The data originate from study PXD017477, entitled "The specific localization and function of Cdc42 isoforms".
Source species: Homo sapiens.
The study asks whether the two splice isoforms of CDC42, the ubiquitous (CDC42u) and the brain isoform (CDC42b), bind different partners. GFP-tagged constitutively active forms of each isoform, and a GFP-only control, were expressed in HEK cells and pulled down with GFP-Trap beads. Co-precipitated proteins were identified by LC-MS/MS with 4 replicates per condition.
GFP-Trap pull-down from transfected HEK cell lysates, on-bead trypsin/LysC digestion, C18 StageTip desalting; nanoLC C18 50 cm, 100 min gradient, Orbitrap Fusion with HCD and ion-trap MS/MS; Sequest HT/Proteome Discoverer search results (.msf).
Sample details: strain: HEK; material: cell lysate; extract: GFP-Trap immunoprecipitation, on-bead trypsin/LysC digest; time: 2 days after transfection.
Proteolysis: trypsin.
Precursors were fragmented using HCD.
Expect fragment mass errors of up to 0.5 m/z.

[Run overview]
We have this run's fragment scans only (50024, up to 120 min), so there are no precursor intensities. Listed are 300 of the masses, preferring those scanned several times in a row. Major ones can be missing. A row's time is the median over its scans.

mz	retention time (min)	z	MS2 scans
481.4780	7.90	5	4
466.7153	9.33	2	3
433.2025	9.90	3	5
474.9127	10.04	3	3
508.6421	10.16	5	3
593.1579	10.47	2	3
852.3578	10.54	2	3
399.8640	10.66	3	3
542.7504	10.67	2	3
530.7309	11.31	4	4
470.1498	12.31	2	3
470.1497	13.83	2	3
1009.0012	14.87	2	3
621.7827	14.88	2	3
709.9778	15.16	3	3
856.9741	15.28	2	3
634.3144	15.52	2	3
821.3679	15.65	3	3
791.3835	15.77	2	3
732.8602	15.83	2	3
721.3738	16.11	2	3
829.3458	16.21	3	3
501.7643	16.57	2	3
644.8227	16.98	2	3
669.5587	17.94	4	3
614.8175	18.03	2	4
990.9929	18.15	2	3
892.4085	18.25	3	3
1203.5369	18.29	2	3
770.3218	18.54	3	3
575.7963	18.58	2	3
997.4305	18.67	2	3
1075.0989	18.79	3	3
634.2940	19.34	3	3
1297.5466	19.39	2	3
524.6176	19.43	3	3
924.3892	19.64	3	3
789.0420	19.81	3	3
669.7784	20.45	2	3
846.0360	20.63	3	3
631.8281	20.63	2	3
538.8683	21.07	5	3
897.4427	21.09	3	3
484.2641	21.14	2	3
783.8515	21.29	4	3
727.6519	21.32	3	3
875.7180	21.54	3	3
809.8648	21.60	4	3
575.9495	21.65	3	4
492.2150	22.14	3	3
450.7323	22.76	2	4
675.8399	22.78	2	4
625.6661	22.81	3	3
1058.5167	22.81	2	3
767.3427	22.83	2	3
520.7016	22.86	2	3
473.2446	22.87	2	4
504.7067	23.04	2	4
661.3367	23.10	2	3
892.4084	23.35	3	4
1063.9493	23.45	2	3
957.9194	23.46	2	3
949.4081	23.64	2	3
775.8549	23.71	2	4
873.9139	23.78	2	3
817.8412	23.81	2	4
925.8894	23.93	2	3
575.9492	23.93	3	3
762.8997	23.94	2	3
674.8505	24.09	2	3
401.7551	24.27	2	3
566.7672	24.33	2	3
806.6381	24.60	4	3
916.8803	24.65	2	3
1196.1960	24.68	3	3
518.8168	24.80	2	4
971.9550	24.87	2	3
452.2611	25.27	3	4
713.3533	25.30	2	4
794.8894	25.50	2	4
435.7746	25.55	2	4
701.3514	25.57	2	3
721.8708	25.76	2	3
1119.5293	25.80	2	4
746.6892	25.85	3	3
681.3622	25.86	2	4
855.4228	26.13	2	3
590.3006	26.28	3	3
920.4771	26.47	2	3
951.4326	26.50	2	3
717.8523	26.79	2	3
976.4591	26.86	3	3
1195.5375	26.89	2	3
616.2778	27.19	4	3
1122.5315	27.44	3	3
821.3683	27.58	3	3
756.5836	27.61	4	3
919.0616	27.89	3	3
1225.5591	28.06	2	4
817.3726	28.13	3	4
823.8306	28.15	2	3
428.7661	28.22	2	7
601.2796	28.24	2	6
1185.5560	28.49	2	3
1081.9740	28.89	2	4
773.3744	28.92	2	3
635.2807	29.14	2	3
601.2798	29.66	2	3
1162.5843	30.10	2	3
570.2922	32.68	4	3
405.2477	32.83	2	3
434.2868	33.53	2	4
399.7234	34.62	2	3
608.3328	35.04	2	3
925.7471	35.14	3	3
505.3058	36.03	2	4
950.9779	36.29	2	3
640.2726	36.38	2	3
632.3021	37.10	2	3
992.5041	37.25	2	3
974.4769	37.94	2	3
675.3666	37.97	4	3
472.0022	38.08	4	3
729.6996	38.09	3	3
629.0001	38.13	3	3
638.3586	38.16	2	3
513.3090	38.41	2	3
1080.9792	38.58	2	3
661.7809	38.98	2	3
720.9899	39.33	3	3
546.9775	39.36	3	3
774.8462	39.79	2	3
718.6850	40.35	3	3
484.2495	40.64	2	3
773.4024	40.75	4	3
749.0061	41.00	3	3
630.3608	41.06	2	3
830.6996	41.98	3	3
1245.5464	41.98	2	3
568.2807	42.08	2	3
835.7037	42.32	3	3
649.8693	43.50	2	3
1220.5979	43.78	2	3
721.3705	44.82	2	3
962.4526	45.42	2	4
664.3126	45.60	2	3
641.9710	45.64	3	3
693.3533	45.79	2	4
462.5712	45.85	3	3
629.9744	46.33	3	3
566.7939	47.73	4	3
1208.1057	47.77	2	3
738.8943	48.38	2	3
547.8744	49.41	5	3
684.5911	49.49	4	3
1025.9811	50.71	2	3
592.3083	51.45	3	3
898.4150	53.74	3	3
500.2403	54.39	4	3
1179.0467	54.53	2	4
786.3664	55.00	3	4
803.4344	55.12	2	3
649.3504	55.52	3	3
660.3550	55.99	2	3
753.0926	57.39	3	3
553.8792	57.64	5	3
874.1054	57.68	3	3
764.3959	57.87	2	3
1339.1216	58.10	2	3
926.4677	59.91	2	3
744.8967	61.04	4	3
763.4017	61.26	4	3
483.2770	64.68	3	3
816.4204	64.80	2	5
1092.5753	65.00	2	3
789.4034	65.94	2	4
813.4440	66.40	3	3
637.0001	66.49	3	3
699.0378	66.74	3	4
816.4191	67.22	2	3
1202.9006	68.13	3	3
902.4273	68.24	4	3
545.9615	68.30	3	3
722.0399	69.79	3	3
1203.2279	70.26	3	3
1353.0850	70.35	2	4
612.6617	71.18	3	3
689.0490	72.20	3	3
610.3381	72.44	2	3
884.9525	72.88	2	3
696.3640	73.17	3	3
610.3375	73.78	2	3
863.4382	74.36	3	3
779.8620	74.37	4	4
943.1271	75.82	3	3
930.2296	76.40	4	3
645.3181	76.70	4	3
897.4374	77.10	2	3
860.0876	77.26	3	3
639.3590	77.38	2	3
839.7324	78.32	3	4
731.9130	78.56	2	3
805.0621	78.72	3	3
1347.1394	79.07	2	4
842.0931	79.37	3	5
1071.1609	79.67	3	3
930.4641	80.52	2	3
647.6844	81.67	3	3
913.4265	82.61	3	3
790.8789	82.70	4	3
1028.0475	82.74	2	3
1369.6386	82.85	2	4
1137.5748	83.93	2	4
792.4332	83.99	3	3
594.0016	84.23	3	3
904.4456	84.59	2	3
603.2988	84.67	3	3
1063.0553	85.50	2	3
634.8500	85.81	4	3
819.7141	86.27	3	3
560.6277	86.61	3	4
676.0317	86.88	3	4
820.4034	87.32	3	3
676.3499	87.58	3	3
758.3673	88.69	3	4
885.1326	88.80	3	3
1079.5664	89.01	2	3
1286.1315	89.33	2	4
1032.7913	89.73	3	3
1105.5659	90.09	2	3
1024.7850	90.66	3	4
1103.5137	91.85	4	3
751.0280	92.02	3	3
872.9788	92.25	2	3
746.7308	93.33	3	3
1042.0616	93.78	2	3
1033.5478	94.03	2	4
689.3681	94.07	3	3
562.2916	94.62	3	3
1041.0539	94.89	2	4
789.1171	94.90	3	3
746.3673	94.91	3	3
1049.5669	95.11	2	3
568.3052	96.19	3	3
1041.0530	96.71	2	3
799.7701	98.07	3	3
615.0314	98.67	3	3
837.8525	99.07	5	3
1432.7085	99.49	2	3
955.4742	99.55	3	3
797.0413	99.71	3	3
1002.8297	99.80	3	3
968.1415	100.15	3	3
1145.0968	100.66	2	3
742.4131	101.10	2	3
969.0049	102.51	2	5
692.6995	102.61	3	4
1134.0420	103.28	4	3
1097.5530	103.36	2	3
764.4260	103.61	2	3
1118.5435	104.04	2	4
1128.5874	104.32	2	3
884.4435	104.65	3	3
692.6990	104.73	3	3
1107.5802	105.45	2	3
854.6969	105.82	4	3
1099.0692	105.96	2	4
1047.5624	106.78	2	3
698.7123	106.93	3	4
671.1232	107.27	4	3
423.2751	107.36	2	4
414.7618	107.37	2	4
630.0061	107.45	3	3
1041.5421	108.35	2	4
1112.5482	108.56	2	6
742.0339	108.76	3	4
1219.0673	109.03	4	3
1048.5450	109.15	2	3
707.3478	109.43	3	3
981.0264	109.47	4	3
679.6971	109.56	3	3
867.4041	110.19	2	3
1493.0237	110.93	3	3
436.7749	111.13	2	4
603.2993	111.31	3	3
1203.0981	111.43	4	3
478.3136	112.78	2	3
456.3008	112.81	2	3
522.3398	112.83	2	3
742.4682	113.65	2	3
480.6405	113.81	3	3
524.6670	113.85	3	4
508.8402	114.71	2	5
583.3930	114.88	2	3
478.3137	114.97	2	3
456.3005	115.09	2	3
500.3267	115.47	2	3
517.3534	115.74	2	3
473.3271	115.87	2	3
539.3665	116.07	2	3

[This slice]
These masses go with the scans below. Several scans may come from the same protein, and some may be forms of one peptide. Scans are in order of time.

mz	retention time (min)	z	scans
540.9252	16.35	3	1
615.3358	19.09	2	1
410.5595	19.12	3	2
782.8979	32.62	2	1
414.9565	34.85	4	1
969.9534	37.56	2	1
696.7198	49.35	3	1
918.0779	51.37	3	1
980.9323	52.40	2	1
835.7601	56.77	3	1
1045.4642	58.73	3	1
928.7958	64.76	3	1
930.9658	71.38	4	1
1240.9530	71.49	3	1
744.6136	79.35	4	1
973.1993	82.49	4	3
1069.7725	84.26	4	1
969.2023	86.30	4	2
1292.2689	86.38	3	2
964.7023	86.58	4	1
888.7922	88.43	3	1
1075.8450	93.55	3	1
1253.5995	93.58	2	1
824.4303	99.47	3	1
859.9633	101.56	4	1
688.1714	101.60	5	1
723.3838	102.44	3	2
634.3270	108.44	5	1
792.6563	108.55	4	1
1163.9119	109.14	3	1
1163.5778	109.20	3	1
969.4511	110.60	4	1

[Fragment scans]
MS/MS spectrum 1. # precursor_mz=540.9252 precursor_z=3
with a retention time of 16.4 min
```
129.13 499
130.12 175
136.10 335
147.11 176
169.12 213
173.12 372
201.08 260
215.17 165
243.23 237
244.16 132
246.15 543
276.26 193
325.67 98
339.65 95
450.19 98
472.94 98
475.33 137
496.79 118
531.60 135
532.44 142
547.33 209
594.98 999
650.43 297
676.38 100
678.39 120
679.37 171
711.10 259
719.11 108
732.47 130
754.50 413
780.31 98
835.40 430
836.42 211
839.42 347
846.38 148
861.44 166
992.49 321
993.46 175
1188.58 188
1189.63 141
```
Best match: LSCEPVMEEKAQEK - 90%
Annotation:
ion	m/z
y1-H2O	129.13
y1	147.11
a2	173.12
b2	201.08
y2	276.26
y4	475.33
y8++	496.79
y10++	594.98
y11-H2O++	650.43
y12++	711.10
y6	732.47
y13++	754.50
y7	861.44
y8	992.49
y8 13C	993.46
y10	1188.58
y10 13C	1189.63

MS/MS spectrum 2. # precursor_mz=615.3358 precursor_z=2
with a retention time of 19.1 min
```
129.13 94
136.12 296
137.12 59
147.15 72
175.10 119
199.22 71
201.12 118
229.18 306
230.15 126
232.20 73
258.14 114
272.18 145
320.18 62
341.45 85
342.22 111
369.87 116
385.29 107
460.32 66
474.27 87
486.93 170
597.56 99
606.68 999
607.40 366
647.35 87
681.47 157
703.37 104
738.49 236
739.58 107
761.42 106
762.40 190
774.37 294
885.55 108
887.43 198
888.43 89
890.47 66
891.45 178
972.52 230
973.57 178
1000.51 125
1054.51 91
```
Best match: QESFGPAKLPR - 99%
Annotation:
ion	m/z
y1	175.10
b2	258.14
y2	272.18
y6++	341.45
y7++	369.87
y3	385.29
b4-H2O	474.27
y9++	486.93
parent-H2O++	606.68
y6	681.47
y7	738.49
y7 13C	739.58
y8	885.55
y9	972.52
y9 13C	973.57

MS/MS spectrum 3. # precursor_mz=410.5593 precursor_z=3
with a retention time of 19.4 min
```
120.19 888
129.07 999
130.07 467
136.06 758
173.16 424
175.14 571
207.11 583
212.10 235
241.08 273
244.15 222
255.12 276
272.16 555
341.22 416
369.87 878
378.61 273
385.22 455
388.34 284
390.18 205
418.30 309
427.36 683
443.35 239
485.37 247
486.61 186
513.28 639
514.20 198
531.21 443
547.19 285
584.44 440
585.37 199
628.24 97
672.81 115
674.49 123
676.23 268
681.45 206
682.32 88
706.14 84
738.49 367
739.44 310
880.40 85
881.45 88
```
The same neutral mass as scan 2, at another charge and at about the same time. The peaks in common include scan 2's y1, y2, y3, y6, y6++, y7 and y7++.
Best match: QESFGPAKLPR - 99%
Annotation:
ion	m/z
Imm-F	120.19
y1	175.14
b2-NH3	241.08
y2-NH3	255.12
y2	272.16
y6++	341.22
y7++	369.87
y3	385.22
y8++	443.35
y4	513.28
y4 13C	514.20
y5	584.44
y5 13C	585.37
b6-H2O	628.24
y6	681.45
y6 13C	682.32
y7	738.49

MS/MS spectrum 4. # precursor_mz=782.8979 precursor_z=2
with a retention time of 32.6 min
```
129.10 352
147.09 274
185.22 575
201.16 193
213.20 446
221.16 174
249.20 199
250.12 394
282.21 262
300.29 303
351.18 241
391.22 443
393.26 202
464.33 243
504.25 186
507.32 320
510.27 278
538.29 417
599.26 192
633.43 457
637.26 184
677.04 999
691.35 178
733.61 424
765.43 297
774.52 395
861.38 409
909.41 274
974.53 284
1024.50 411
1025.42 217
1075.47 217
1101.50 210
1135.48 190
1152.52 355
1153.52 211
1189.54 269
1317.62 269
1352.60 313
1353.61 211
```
Best match: VLSLQDKSDDLTCK - 90%
Annotation:
ion	m/z
y1-H2O	129.10
y1	147.09
a2	185.22
b2	213.20
y2	250.12
b3-H2O	282.21
b3	300.29
y3	351.18
y7++	391.22
y4	464.33
y11++	633.43
y12++	677.04
y13++	733.61
y8	909.41
y9	1024.50
y9 13C	1025.42
b10	1101.50
y10-NH3	1135.48
y10	1152.52
y10 13C	1153.52
y12	1352.60
y12 13C	1353.61

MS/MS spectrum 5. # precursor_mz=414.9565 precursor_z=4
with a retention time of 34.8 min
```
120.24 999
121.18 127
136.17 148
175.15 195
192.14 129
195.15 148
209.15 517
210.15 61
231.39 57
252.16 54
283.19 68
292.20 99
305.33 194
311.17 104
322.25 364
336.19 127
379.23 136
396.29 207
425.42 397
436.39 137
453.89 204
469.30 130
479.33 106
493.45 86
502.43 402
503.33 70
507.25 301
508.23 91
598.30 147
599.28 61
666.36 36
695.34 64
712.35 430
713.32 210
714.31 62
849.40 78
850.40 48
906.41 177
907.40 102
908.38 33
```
Best match: AHLGQFPGHNEFFR - 99%
Annotation:
ion	m/z
Imm-F	120.24
y1	175.15
b2-NH3	192.14
b2	209.15
y2 or b3	322.25
b4	379.23
y6++	425.42
y7++	453.89
y3	469.30
a5	479.33
y8-H2O++	493.45
y8++	502.43
b5	507.25
b5 13C	508.23
y4	598.30
y4 13C	599.28
y5-NH3	695.34
y5	712.35
y5 13C	713.32
y6	849.40
y6 13C	850.40
y7	906.41
y7 13C	907.40

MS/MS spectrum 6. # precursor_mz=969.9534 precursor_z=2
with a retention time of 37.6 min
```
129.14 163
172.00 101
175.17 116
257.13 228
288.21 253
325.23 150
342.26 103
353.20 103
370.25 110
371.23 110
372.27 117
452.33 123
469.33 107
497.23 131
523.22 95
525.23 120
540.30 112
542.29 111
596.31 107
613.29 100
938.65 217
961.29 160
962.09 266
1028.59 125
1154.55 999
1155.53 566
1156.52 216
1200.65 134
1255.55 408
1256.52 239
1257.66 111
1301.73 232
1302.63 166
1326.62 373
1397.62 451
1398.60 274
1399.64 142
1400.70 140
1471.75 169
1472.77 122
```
Best match: GNVDGVAATPTAASASCQYR - 90%
Annotation:
ion	m/z
b2	172.00
y1	175.17
b6-NH3	525.23
b6	542.29
b7-NH3	596.31
b7	613.29
y11	1154.55
y11 13C	1155.53
y12	1255.55
y12 13C	1256.52
y13	1326.62
y14	1397.62
y14 13C	1398.60

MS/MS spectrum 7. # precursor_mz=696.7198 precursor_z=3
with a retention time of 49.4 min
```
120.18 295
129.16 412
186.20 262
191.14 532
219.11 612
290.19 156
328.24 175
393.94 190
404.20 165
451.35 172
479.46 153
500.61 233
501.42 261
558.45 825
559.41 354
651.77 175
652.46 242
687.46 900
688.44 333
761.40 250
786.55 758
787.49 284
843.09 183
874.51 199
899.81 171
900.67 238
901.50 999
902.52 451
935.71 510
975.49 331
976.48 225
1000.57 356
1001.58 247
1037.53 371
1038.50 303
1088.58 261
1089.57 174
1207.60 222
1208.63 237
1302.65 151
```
Best match: FAANINKESIVDVEGVVRK - 99%
Annotation:
ion	m/z
Imm-F	120.18
y1-H2O	129.16
a2	191.14
b2	219.11
b3	290.19
y7++	393.94
b4	404.20
y8++	451.35
b9-H2O++	479.46
y9++	500.61
y4	501.42
y5	558.45
y5 13C	559.41
b12++	651.77
y6	687.46
y6 13C	688.44
y7 or y14++	786.55
y15++	843.09
y16++	899.81
y8	901.50
y8 13C	902.52
y17++	935.71
b9	975.49
b9 13C	976.48
y9	1000.57
y9 13C	1001.58
b10	1088.58
b10 13C	1089.57
b12	1302.65

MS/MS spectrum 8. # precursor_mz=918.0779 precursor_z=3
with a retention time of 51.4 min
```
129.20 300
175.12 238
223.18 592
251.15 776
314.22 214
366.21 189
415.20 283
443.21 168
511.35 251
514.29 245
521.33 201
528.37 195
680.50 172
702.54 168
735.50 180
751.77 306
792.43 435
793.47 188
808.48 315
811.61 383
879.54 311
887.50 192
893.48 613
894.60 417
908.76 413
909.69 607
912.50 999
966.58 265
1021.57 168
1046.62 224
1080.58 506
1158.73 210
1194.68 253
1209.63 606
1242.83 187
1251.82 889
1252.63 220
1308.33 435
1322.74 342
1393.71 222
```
Best match: HLDACETM[+15.9949]GNATAICSD[-18.0106]KTGTLTMNR - 20%; HLDACETM[+15.9949]GNATAICS[-18.0106]DKTGTLTMNR - 10%
Too few site-determining ions to place the modification firmly.
Annotation, assuming the first:
ion	m/z
y1	175.12
a2	223.18
b2	251.15
b3	366.21
y9++	511.35
y4	521.33
y13-H2O++	702.54
y6	735.50
y7	792.43
y7 13C	793.47
y8	893.48
y8 13C	894.60
y9	1021.57
y22++	1158.73
y24++	1251.82
y25++	1308.33

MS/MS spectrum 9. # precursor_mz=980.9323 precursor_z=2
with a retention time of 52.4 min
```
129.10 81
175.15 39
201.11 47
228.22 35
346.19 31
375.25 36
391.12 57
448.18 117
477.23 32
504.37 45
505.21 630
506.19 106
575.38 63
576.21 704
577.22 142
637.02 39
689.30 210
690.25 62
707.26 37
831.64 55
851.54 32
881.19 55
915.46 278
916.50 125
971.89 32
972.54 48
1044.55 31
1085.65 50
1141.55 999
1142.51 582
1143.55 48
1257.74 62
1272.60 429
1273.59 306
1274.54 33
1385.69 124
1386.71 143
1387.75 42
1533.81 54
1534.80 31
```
Best match: CS[-18.0106]VCGGAIM[+15.9949]PEPGQEETVR - 30%; CS[-18.0106]VCGGAM[+15.9949]IPEPGQEETVR - 5%
The peaks leave doubt about the order of one residue pair.
Annotation, assuming the first:
ion	m/z
y1	175.15
y4	504.37
y8	915.46
y8 13C	916.50
parent-H2O++	971.89
y9	1044.55
y10	1141.55
y10 13C	1142.51

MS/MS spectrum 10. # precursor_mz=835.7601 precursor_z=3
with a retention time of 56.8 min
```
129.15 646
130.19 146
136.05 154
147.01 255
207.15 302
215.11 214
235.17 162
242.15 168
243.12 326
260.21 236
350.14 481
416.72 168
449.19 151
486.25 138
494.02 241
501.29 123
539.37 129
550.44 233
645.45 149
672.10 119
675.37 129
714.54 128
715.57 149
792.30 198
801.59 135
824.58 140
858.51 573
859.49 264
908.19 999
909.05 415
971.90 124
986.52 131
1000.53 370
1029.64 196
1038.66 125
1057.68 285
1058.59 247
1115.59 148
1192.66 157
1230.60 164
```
Best match: SFDVNKPGCEVDDLKGGVAGGSILK - 90%
Annotation:
ion	m/z
y1-H2O	129.15
y1	147.01
a2	207.15
b2	235.17
y2-H2O	242.15
y2	260.21
b3	350.14
b4	449.19
y11++	494.02
b10++	539.37
y12++	550.44
y7	645.45
y9	801.59
b15++	824.58
y10	858.51
y19++	908.19
y20++	971.90
y11	986.52

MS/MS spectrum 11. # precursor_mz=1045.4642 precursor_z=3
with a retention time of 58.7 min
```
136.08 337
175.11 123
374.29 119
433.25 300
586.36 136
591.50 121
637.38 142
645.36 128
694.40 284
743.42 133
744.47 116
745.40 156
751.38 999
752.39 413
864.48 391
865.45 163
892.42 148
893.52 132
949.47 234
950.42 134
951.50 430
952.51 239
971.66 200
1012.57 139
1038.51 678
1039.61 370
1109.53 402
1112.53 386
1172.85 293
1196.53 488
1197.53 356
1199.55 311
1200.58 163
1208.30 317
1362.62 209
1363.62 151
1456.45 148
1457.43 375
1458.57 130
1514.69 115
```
Best match: VCGR[+14.0157]GGGGSFGYSYGGGSGGGFSASSLGGGFGGGSR - 35%
Annotation:
ion	m/z
Imm-Y	136.08
y1	175.11
y5	433.25
y7	637.38
y8	694.40
b9	745.40
y9	751.38
y9 13C	752.39
y10	864.48
y10 13C	865.45
b10	892.42
b11	949.47
b11 13C	950.42
y11	951.50
y11 13C	952.51
y12	1038.51
y12 13C	1039.61
y13	1109.53
b12	1112.53
y14	1196.53
y14 13C	1197.53
b13	1199.55
b13 13C	1200.58
b14	1362.62
b14 13C	1363.62
y18	1514.69

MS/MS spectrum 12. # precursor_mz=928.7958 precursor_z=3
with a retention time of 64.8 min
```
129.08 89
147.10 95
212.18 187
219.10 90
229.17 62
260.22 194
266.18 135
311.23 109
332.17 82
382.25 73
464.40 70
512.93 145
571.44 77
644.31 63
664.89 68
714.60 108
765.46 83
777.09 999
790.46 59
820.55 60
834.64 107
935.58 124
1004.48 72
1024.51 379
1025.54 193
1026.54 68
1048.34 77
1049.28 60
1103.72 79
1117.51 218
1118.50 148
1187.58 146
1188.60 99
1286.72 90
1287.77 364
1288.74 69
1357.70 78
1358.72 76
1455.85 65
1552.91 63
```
Best match: IDCVSKNEDIPNVAVYPHNGMIDLK - 90%
Annotation:
ion	m/z
y1-H2O	129.08
y1	147.10
b2	229.17
y2	260.22
b3	332.17
y8++	464.40
y9++	512.93
y11++	644.31
b12++	664.89
b13++	714.60
y14-H2O++	777.09
y15++	834.64
b9	1004.48
y9	1024.51
y9 13C	1025.54
b10	1117.51
b10 13C	1118.50
y10	1187.58
y10 13C	1188.60
y11	1286.72
y12	1357.70
y12 13C	1358.72
y14-H2O	1552.91

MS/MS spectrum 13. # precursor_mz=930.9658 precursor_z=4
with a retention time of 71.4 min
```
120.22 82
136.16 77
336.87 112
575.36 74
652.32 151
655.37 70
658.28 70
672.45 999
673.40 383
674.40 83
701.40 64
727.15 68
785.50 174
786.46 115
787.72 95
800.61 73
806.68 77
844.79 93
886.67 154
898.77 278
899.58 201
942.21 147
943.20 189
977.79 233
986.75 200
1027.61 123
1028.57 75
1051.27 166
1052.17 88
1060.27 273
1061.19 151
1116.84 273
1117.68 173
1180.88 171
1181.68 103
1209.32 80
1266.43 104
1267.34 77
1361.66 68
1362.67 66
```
Best match: HTIHIGKEGQHDVFGDISFLQGNYELLPGNQEK - 99%
Annotation:
ion	m/z
Imm-F	120.22
Imm-Y	136.16
y6++	336.87
y5	575.36
y6-NH3	655.37
b18+++	658.28
y6	672.45
y6 13C	673.40
b13++	727.15
y7	785.50
y7 13C	786.46
b21+++ or b7	787.72
b14++	800.61
b22+++	806.68
b23+++	844.79
b16++	886.67
b25+++	942.21
b17++	943.20
b18-H2O++	977.79
b18++	986.75
y9	1027.61
y9 13C	1028.57
b19-H2O++	1051.27
b19++	1060.27
b20++	1116.84
b21++	1180.88
b22++	1209.32
b23++	1266.43
y12	1361.66
y12 13C	1362.67

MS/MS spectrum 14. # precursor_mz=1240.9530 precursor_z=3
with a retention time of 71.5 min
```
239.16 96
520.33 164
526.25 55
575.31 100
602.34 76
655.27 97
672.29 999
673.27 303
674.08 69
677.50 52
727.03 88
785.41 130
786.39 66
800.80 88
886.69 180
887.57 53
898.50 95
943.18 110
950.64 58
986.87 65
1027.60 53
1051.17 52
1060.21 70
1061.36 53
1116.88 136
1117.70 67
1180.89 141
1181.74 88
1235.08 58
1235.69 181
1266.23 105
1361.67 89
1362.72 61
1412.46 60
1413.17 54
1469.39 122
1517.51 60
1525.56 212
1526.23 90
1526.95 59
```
Same neutral mass as scan 13, in a different charge state and at about the same time. Shared peaks include scan 13's b20++, b21++, b23++, y5, y6, y7, y9 and y12.
Best match: HTIHIGKEGQHDVFGDISFLQGNYELLPGNQEK - 99%
Annotation:
ion	m/z
b2	239.16
y5	575.31
b5	602.34
y6-NH3	655.27
y6	672.29
y6 13C	673.27
b12++	677.50
b13++	727.03
y7	785.41
y7 13C	786.39
b16++	886.69
y8	898.50
b17++	943.18
y9	1027.60
b19-H2O++	1051.17
b19++	1060.21
b20++	1116.88
b21++	1180.89
parent-H2O+++	1235.08
b23++	1266.23
y12	1361.67
y12 13C	1362.72
b25++	1412.46
b27++	1525.56

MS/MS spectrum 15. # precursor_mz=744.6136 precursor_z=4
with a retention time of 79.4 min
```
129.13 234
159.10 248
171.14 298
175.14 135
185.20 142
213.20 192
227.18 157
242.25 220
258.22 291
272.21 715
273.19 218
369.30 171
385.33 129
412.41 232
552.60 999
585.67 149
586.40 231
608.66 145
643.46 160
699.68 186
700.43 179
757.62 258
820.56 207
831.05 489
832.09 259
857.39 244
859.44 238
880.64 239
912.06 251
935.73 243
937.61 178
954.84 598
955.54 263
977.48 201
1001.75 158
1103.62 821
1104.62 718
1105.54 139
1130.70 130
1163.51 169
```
Best match: LGAFQAQEKELVFDIDMTDYDDVRR picked at isotope +1 - 98%
Annotation:
ion	m/z
b2	171.14
y1	175.14
b3	242.25
y6++ or y3-H2O	412.41
y9++	585.67
b11++	608.66
y10++ or y5-NH3	643.46
y12++	757.62
y13++	831.05
y14++	880.64
y22+++	912.06
y23+++	935.73
y24+++	954.84
b9-H2O	955.54
y16++	1001.75

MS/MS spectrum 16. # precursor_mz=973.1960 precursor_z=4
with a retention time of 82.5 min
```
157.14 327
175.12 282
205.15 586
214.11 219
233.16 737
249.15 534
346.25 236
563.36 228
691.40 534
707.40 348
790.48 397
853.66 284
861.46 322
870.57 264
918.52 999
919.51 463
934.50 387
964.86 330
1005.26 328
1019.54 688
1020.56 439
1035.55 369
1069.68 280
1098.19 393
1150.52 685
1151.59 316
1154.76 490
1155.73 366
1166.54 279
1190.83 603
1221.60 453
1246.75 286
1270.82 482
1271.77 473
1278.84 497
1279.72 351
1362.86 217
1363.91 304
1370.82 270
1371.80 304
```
Best match: TMIGEPM(ox)NFVHLTHIGSGEMGAGDGLAMTGAVQEQMR - 50%; TMIGEPMNFVHLTHIGSGEM(ox)GAGDGLAMTGAVQEQMR - 20%; TM(ox)IGEPMNFVHLTHIGSGEMGAGDGLAMTGAVQEQMR - 20%
Too few site-determining ions to place the modification firmly.
Annotation, assuming the first:
ion	m/z
y1-H2O	157.14
y1	175.12
a2	205.15
b2	233.16
b3	346.25
y4	563.36
y5	691.40
y6	790.48
y7	861.46
y8	918.52
y8 13C	919.51
y20++	1005.26
y9	1019.54
y9 13C	1020.56
y10	1150.52
y10 13C	1151.59
y11	1221.60
b25++	1278.84
b27++	1370.82

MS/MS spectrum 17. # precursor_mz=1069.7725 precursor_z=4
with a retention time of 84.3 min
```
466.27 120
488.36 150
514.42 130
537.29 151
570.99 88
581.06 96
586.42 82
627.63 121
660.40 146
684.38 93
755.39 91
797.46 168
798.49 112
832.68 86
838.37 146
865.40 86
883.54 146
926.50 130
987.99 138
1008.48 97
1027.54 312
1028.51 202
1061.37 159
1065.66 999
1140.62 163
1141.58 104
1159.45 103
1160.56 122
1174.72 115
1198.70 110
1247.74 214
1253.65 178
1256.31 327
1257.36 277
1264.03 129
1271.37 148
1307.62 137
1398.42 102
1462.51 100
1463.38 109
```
Best match: EGAAHAFAQYNLDQFTPVKIEGYEDQVLITEHGDLGNGK picked at isotope +1 - 90%
Annotation:
ion	m/z
b5	466.27
y5	488.36
y10++	514.42
b6	537.29
y11++	570.99
b11++	581.06
y6-NH3	586.42
y12++	627.63
y7	660.40
b7	684.38
b8	755.39
y8	797.46
y8 13C	798.49
b15++	832.68
b9-H2O	865.40
b9	883.54
y9	926.50
b27+++	1008.48
y10	1027.54
y11	1140.62
y11 13C	1141.58
b11	1160.56
y12	1253.65
y23++	1256.31
b25++	1398.42
b26++	1462.51

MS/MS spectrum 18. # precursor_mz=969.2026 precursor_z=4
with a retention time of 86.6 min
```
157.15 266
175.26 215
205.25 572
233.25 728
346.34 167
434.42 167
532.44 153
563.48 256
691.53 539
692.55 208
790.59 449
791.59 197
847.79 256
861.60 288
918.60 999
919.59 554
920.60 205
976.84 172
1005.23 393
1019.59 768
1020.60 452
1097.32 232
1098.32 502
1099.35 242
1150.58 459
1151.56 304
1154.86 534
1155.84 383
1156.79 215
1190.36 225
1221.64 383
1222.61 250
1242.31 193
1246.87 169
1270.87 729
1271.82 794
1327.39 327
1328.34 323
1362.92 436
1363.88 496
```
Best match: TMIGEPMNFVHLTHIGSGEMGAGDGLAMTGAVQEQMR - 99%
Annotation:
ion	m/z
y1-H2O	157.15
y1	175.26
a2	205.25
b2	233.25
b3	346.34
y3	434.42
b5	532.44
y4	563.48
y5	691.53
y5 13C	692.55
y6	790.59
y6 13C	791.59
b25+++	847.79
y7	861.60
y8	918.60
y8 13C	919.59
y19++	976.84
y20++	1005.23
y9	1019.59
y9 13C	1020.60
y10	1150.58
y10 13C	1151.56
b35+++	1190.36
y11	1221.64
y11 13C	1222.61
b24++	1242.31
b25++	1270.87
b26++	1327.39
b27++	1362.92

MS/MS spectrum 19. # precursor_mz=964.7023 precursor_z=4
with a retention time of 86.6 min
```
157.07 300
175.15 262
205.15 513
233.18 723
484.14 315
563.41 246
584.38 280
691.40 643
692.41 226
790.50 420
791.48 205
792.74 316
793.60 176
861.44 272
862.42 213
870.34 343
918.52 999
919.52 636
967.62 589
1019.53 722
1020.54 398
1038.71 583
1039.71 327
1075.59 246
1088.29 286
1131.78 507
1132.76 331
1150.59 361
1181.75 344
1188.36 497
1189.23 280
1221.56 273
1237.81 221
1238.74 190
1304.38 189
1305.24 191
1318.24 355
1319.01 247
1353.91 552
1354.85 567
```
Best match: TMIGEPMNFVHLTHIGSGEMGAGD(-h2o)GLAMTGAVQEQMR - 10%; TMIGEPMNFVHLTHIGS(-h2o)GEMGAGDGLAMTGAVQEQMR - 5%; TMIGEPMNFVHLTHIGSGE(-h2o)MGAGDGLAMTGAVQEQMR - 5%; TMIGEPMNFVHLT(-h2o)HIGSGEMGAGDGLAMTGAVQEQMR - 5%
Too few site-determining ions to place the modification firmly.
Annotation, assuming the first:
ion	m/z
y1	175.15
a2	205.15
b2	233.18
y4	563.41
y5	691.40
y5 13C	692.41
y6	790.50
y6 13C	791.48
y7	861.44
y8	918.52
y8 13C	919.52
y19++	967.62
y9	1019.53
y9 13C	1020.54
y10	1150.59
y11	1221.56
b26++	1318.24
b27++	1353.91

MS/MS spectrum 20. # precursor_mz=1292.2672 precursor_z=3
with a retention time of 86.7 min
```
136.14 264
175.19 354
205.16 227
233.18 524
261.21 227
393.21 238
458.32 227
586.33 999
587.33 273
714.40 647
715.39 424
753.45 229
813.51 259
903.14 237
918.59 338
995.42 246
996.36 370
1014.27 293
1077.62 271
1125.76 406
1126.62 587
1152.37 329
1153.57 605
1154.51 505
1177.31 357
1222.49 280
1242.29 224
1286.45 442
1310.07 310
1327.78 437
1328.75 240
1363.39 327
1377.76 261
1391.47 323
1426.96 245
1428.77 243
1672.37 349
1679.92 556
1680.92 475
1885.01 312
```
Best match: TMIGEPMNFVHLTHIGSGEMGAGDGLAMTGAVQEQMR picked at isotope +1 - 35%; TMIGEPMN(deam)FVHLTHIGSGEMGAGDGLAMTGAVQEQMR - 15%
The extra dalton could be deamidation or an isotope peak.
Annotation, assuming the first:
ion	m/z
y1	175.19
a2	205.16
b2	233.18
y18-H2O++ or b27-H2O+++	903.14
y8	918.59
y34+++	1177.31
b24++	1242.29
y27++	1377.76
y13	1391.47
y28++	1426.96

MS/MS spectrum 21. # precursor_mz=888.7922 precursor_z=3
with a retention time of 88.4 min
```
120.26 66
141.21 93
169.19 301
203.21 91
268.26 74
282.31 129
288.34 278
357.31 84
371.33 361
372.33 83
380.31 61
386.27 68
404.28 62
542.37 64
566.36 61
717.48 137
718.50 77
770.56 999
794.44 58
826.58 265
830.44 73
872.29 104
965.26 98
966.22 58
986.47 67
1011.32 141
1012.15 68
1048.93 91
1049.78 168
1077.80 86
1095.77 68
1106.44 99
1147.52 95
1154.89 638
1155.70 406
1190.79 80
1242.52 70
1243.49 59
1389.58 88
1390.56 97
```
Best match: TSPAPGGPAGEGPLQSLTCLIGEKDLR - 90%
Annotation:
ion	m/z
b3-H2O	268.26
y2	288.34
b4	357.31
y3-NH3	386.27
y6	717.48
y23+++	770.56
y25+++	826.58
y7	830.44
y16++	872.29
y18++	965.26
y20++	1048.93
y21++	1077.80
y22++	1106.44
y10	1147.52
y23++	1154.89

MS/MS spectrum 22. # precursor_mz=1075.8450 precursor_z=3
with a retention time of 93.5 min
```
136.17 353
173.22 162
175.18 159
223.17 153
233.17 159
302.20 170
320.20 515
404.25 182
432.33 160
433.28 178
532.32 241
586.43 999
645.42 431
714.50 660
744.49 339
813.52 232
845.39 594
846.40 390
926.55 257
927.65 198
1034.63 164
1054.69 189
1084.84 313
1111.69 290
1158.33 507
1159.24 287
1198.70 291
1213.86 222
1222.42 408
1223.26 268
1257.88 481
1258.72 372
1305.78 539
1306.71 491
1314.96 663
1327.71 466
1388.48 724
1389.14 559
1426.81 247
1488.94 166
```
Best match: YSSIFNAQFTNVCGKPT[-18.0106]LAEM[+15.9949]GCYGLGVTR - 15%; YSSIFNAQFTNVCGKPTLAE[-18.0106]M[+15.9949]GCYGLGVTR - 10%
Too few site-determining ions to place the modification firmly.
Annotation, assuming the first:
ion	m/z
Imm-Y	136.17
y1	175.18
a2	223.17
b2-H2O	233.17
b3-H2O	320.20
y4	432.33
b4-H2O	433.28
y21++	1084.84
y22++	1158.33
y23++	1222.42
y24++	1257.88
y25++	1314.96
y26++	1388.48

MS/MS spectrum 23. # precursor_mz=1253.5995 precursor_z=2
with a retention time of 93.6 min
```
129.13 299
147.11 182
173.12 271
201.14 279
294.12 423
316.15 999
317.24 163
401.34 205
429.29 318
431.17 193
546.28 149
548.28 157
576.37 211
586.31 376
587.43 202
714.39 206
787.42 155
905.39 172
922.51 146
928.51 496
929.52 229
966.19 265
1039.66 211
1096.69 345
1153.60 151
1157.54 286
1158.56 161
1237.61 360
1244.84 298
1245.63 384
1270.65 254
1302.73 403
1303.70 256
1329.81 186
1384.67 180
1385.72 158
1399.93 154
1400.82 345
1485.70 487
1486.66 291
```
Best match: SLDLFNCEVTNLNDYRESVFK - 90%
Annotation:
ion	m/z
y1-H2O	129.13
y1	147.11
a2	173.12
b2	201.14
y2	294.12
b3	316.15
a4	401.34
b4	429.29
a5	548.28
b5	576.37
b8-NH3	905.39
b8	922.51
y7	928.51
y7 13C	929.52
y16++	966.19
y17++	1039.66
y19++	1153.60
y9	1157.54
y9 13C	1158.56
parent-H2O++	1244.84
y10	1270.65
y11	1384.67
y11 13C	1385.72
y12	1485.70
y12 13C	1486.66

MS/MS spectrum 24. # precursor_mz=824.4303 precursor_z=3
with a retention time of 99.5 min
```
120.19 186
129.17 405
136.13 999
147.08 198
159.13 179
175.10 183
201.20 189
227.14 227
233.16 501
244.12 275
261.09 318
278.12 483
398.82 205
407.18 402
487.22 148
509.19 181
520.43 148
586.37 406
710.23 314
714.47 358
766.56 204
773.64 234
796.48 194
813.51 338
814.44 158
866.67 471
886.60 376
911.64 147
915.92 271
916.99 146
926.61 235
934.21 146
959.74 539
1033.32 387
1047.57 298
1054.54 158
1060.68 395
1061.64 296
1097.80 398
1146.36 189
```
Best match: YNEFSVSLLNEDPKSLDIFIK - 99%
Annotation:
ion	m/z
Imm-F	120.19
y1-H2O	129.17
Imm-Y	136.13
y1	147.08
b2-NH3 or y4++	261.09
b2	278.12
y3 or b3	407.18
y4	520.43
y12++	710.23
y13++	766.56
y15++	866.67
y16++	915.92
y17++	959.74
y18++ or b18++	1033.32
y9	1060.68
y9 13C	1061.64
y19++	1097.80

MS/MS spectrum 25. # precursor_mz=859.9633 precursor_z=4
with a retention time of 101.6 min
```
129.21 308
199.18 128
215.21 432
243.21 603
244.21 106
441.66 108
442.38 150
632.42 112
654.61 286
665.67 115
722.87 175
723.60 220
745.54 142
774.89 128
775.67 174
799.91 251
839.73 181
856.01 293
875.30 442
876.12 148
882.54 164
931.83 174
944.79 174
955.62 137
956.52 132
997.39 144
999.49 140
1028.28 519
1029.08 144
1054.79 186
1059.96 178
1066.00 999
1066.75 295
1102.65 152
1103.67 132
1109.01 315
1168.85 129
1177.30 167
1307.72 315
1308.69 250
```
Best match: LELSENRIFGGLDMLAEKLPNLTHLNLSGNK - 99%
Annotation:
ion	m/z
y1-H2O	129.21
a2	215.21
b2	243.21
y6	632.42
y12++	654.61
b12++	665.67
b13++	722.87
y7	745.54
y15++	839.73
y16++	875.30
y8	882.54
y17++	931.83
b8	955.62
y18++	997.39
y28+++	1028.28
y19++	1054.79
b29+++ or y29-H2O+++	1059.96
b19++ or y29+++	1066.00
b9	1102.65
b9 13C	1103.67
y30+++	1109.01
y12	1307.72
y12 13C	1308.69

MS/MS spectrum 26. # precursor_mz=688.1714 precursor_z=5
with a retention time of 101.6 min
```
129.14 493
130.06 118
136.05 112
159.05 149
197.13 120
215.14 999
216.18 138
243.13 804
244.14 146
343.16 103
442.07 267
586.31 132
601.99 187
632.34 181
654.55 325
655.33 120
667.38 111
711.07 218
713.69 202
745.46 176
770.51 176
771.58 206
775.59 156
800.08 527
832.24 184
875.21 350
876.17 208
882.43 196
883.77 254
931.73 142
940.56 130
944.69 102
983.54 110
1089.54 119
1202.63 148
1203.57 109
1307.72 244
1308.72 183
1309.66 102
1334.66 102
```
Same neutral mass as scan 25, in a different charge state and at about the same time. Shared peaks include scan 25's b2, y6, y7, y8, y12, y12++, y16++ and y17++.
Best match: LELSENRIFGGLDMLAEKLPNLTHLNLSGNK - 90%
Annotation:
ion	m/z
y1-H2O	129.14
a2	215.14
b2	243.13
y6	632.34
y12++	654.55
y13++ or b19+++	711.07
y7	745.46
y16++	875.21
y8	882.43
y17++	931.73
y9	983.54
y12	1307.72
y12 13C	1308.72

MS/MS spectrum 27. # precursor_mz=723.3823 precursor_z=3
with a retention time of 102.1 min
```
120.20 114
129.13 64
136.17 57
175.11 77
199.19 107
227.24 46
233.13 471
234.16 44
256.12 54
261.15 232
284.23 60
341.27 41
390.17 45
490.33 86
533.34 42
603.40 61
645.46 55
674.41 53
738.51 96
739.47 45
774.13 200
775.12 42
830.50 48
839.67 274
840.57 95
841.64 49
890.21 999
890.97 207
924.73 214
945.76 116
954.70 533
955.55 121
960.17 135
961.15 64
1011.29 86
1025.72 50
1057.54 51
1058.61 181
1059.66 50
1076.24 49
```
Best match: FLEPTLRLEYCEALAMLR - 90%
Annotation:
ion	m/z
Imm-F	120.20
Imm-Y	136.17
y1	175.11
a2	233.13
b2	261.15
b3	390.17
y4	490.33
y5	603.40
b7-H2O or b14++	839.67
y15++	890.21
y16-H2O++	945.76
y16++	954.70
y17++	1011.29

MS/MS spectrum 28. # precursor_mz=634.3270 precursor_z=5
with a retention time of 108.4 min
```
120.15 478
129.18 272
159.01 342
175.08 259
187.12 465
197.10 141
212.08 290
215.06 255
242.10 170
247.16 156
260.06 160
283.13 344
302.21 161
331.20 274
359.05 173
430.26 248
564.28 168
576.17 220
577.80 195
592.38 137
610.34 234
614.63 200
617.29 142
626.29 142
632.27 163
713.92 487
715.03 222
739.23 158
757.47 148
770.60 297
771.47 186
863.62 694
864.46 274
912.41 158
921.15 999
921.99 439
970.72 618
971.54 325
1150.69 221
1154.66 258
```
Best match: ITIPNAFLGSDVVDWLYHHVEGFPERR - 90%
Annotation:
ion	m/z
Imm-F	120.15
Imm-W	159.01
y1	175.08
a2	187.12
b2-H2O	197.10
b2	215.06
y2	331.20
y13+++	576.17
b6-H2O	592.38
b6	610.34
y10++	632.27
y11++	713.92
b7	757.47
y12++	770.60
y13++	863.62
y14++	921.15
y15++	970.72

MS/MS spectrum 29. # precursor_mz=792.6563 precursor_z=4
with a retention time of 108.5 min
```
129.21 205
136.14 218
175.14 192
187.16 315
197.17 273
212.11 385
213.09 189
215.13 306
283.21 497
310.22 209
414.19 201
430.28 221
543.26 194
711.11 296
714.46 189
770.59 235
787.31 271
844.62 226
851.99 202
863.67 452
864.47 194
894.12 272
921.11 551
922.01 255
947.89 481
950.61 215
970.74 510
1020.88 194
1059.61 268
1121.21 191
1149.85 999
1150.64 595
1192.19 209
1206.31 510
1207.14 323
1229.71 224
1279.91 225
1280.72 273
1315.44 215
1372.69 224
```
Same neutral mass as scan 28, at another charge and at about the same time. The peaks in common include that scan's b2, y1, y12++, y13++, y14++ and y15++.
Best match: ITIPNAFLGSDVVDWLYHHVEGFPERR - 90%
Annotation:
ion	m/z
Imm-Y	136.14
y1	175.14
a2	187.16
b2-H2O	197.17
b2	215.13
b3-H2O	310.22
y12++	770.59
y13++	863.67
y14++	921.11
y24+++	947.89
y15++	970.74
y18++	1121.21
y19++	1149.85
y20++	1206.31
y21++	1279.91
y22++	1315.44

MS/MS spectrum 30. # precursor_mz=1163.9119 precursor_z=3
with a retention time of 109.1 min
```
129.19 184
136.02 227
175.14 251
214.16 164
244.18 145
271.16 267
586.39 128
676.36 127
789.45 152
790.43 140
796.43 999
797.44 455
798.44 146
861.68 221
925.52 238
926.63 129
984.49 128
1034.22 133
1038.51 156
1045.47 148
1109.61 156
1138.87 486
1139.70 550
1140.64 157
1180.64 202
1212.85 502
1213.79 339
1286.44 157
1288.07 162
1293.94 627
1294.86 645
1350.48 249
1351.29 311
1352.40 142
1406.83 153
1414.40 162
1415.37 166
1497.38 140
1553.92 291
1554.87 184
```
Best match: VNGIDYQLYFPITQDREQLMFPFHFVDR picked at isotope +1 - 60%; VNGIDYQLYFPITQDREQ(deam)LMFPFHFVDR - 15%; VNGIDYQLYFPITQ(deam)DREQLMFPFHFVDR - 15%
The extra dalton could be deamidation or an isotope peak.
Annotation, assuming the first:
ion	m/z
Imm-Y	136.02
y1	175.14
b2	214.16
b3	271.16
y13++	861.68
a9	1038.51
y18++	1138.87
b21++	1286.44
y20++	1293.94
y21++	1350.48
b12-NH3	1406.83
y22++	1414.40

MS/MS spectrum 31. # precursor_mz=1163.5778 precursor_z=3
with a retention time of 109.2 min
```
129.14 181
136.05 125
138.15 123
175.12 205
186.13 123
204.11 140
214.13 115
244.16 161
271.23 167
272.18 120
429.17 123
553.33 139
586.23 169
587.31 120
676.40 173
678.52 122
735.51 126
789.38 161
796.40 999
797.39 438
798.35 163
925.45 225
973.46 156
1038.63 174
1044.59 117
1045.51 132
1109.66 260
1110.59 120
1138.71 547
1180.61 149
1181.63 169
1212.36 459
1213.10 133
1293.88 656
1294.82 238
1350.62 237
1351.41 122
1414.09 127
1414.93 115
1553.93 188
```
Best match: VNGIDYQLYFPITQDREQLMFPFHFVDR - 90%
Annotation:
ion	m/z
Imm-Y	136.05
y1	175.12
a2	186.13
b2	214.13
b3	271.23
y18++	1138.71
y19++	1212.36
b20++	1213.10
y20++	1293.88
y21++	1350.62
y22++	1414.09

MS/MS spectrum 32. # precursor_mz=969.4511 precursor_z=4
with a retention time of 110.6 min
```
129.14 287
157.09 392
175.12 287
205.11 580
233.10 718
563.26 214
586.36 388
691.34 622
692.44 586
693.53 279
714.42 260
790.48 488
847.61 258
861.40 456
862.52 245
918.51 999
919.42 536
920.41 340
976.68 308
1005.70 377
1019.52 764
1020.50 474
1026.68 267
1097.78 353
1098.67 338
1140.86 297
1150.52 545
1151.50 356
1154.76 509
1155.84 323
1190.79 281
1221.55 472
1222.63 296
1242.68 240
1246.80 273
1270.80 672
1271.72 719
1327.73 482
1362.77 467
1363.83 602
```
Best match: TMIGEPMNFVHLTHIGSGEMGAGDGLAMTGAVQEQMR picked at isotope +1 - 80%; TMIGEPMN(deam)FVHLTHIGSGEMGAGDGLAMTGAVQEQMR - 5%
Annotation, assuming the first:
ion	m/z
y1-H2O	157.09
y1	175.12
a2	205.11
b2	233.10
y4	563.26
y5	691.34
y6	790.48
b25+++	847.61
y7	861.40
y7 13C	862.52
y8	918.51
y8 13C	919.42
y19++	976.68
y9	1019.52
y9 13C	1020.50
b19++	1026.68
y10	1150.52
y10 13C	1151.50
y11	1221.55
y11 13C	1222.63
b25++	1270.80
b27++	1362.77

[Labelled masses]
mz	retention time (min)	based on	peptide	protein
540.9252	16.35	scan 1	LSCEPVMEEKAQEK	CDC42EP3
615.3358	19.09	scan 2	QESFGPAKLPR	CDC42EP3
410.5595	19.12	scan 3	QESFGPAKLPR	CDC42EP3
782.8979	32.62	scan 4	VLSLQDKSDDLTCK	PARS2
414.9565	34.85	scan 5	AHLGQFPGHNEFFR	CDC42EP3
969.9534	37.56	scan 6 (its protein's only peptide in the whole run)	GNVDGVAATPTAASASCQYR	ARV1 (rests on one peptide)
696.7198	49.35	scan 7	FAANINKESIVDVEGVVRK	DARS1
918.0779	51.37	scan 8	HLDACETM[+15.9949]GNATAICSD[-18.0106]KTGTLTMNR (only a guess)	ATP2B1 (or a close relative), if the peptide is right
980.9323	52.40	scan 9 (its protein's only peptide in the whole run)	CS[-18.0106]VCGGAIM[+15.9949]PEPGQEETVR (only a guess)	TRIP6, if the peptide is right (rests on one peptide)
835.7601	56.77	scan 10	SFDVNKPGCEVDDLKGGVAGGSILK	EIF2S3 (or a close relative)
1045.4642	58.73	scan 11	VCGR[+14.0157]GGGGSFGYSYGGGSGGGFSASSLGGGFGGGSR (only a guess)	KRT9 (or a close relative), a contaminant, if the peptide is right
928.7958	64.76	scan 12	IDCVSKNEDIPNVAVYPHNGMIDLK	ATP1B3
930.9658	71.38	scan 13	HTIHIGKEGQHDVFGDISFLQGNYELLPGNQEK	CDC42EP3
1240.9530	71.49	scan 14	HTIHIGKEGQHDVFGDISFLQGNYELLPGNQEK	CDC42EP3
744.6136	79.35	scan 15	LGAFQAQEKELVFDIDMTDYDDVRR picked at isotope +1	PRIM1
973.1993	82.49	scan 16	TMIGEPM(ox)NFVHLTHIGSGEMGAGDGLAMTGAVQEQMR (site uncertain)	CDC42SE1
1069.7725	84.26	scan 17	EGAAHAFAQYNLDQFTPVKIEGYEDQVLITEHGDLGNGK picked at isotope +1	CAPZA2
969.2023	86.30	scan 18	TMIGEPMNFVHLTHIGSGEMGAGDGLAMTGAVQEQMR	CDC42SE1
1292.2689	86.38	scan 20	TMIGEPMNFVHLTHIGSGEMGAGDGLAMTGAVQEQMR picked at isotope +1 (only a guess)	CDC42SE1, if the peptide is right
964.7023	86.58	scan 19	TMIGEPMNFVHLTHIGSGEMGAGD(-h2o)GLAMTGAVQEQMR (only a guess)	CDC42SE1, if the peptide is right
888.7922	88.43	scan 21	TSPAPGGPAGEGPLQSLTCLIGEKDLR	TNK2
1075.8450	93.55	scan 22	YSSIFNAQFTNVCGKPT[-18.0106]LAEM[+15.9949]GCYGLGVTR (only a guess)	PARS2, if the peptide is right
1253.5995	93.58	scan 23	SLDLFNCEVTNLNDYRESVFK	ANP32B
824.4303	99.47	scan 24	YNEFSVSLLNEDPKSLDIFIK	HEATR1
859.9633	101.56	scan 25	LELSENRIFGGLDMLAEKLPNLTHLNLSGNK	ANP32B
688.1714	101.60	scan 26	LELSENRIFGGLDMLAEKLPNLTHLNLSGNK	ANP32B
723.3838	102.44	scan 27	FLEPTLRLEYCEALAMLR	DARS1
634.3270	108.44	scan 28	ITIPNAFLGSDVVDWLYHHVEGFPERR	DVL2
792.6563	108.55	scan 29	ITIPNAFLGSDVVDWLYHHVEGFPERR	DVL2
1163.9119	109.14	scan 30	VNGIDYQLYFPITQDREQLMFPFHFVDR picked at isotope +1 (uncertain)	MRPS9
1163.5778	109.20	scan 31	VNGIDYQLYFPITQDREQLMFPFHFVDR	MRPS9
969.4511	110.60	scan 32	TMIGEPMNFVHLTHIGSGEMGAGDGLAMTGAVQEQMR picked at isotope +1 (modification uncertain)	CDC42SE1

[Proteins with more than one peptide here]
- Scans 1, 2, 3, 5, 13 and 14: 4 peptides of Cdc42 effector protein 3 (CDC42EP3, Q9UKI2). These scans cover residues 40-86 and 132-156 of its 254 residues.
- Scans 7 and 27: 2 peptides of Aspartate--tRNA ligase, cytoplasmic (DARS1, P14868). These scans cover residues 104-122 and 339-356 of its 501 residues.
- Scans 23, 25 and 26: 2 peptides of Acidic leucine-rich nuclear phosphoprotein 32 family member B (ANP32B, Q92688). These scans cover residues 69-99 and 117-137 of its 251 residues.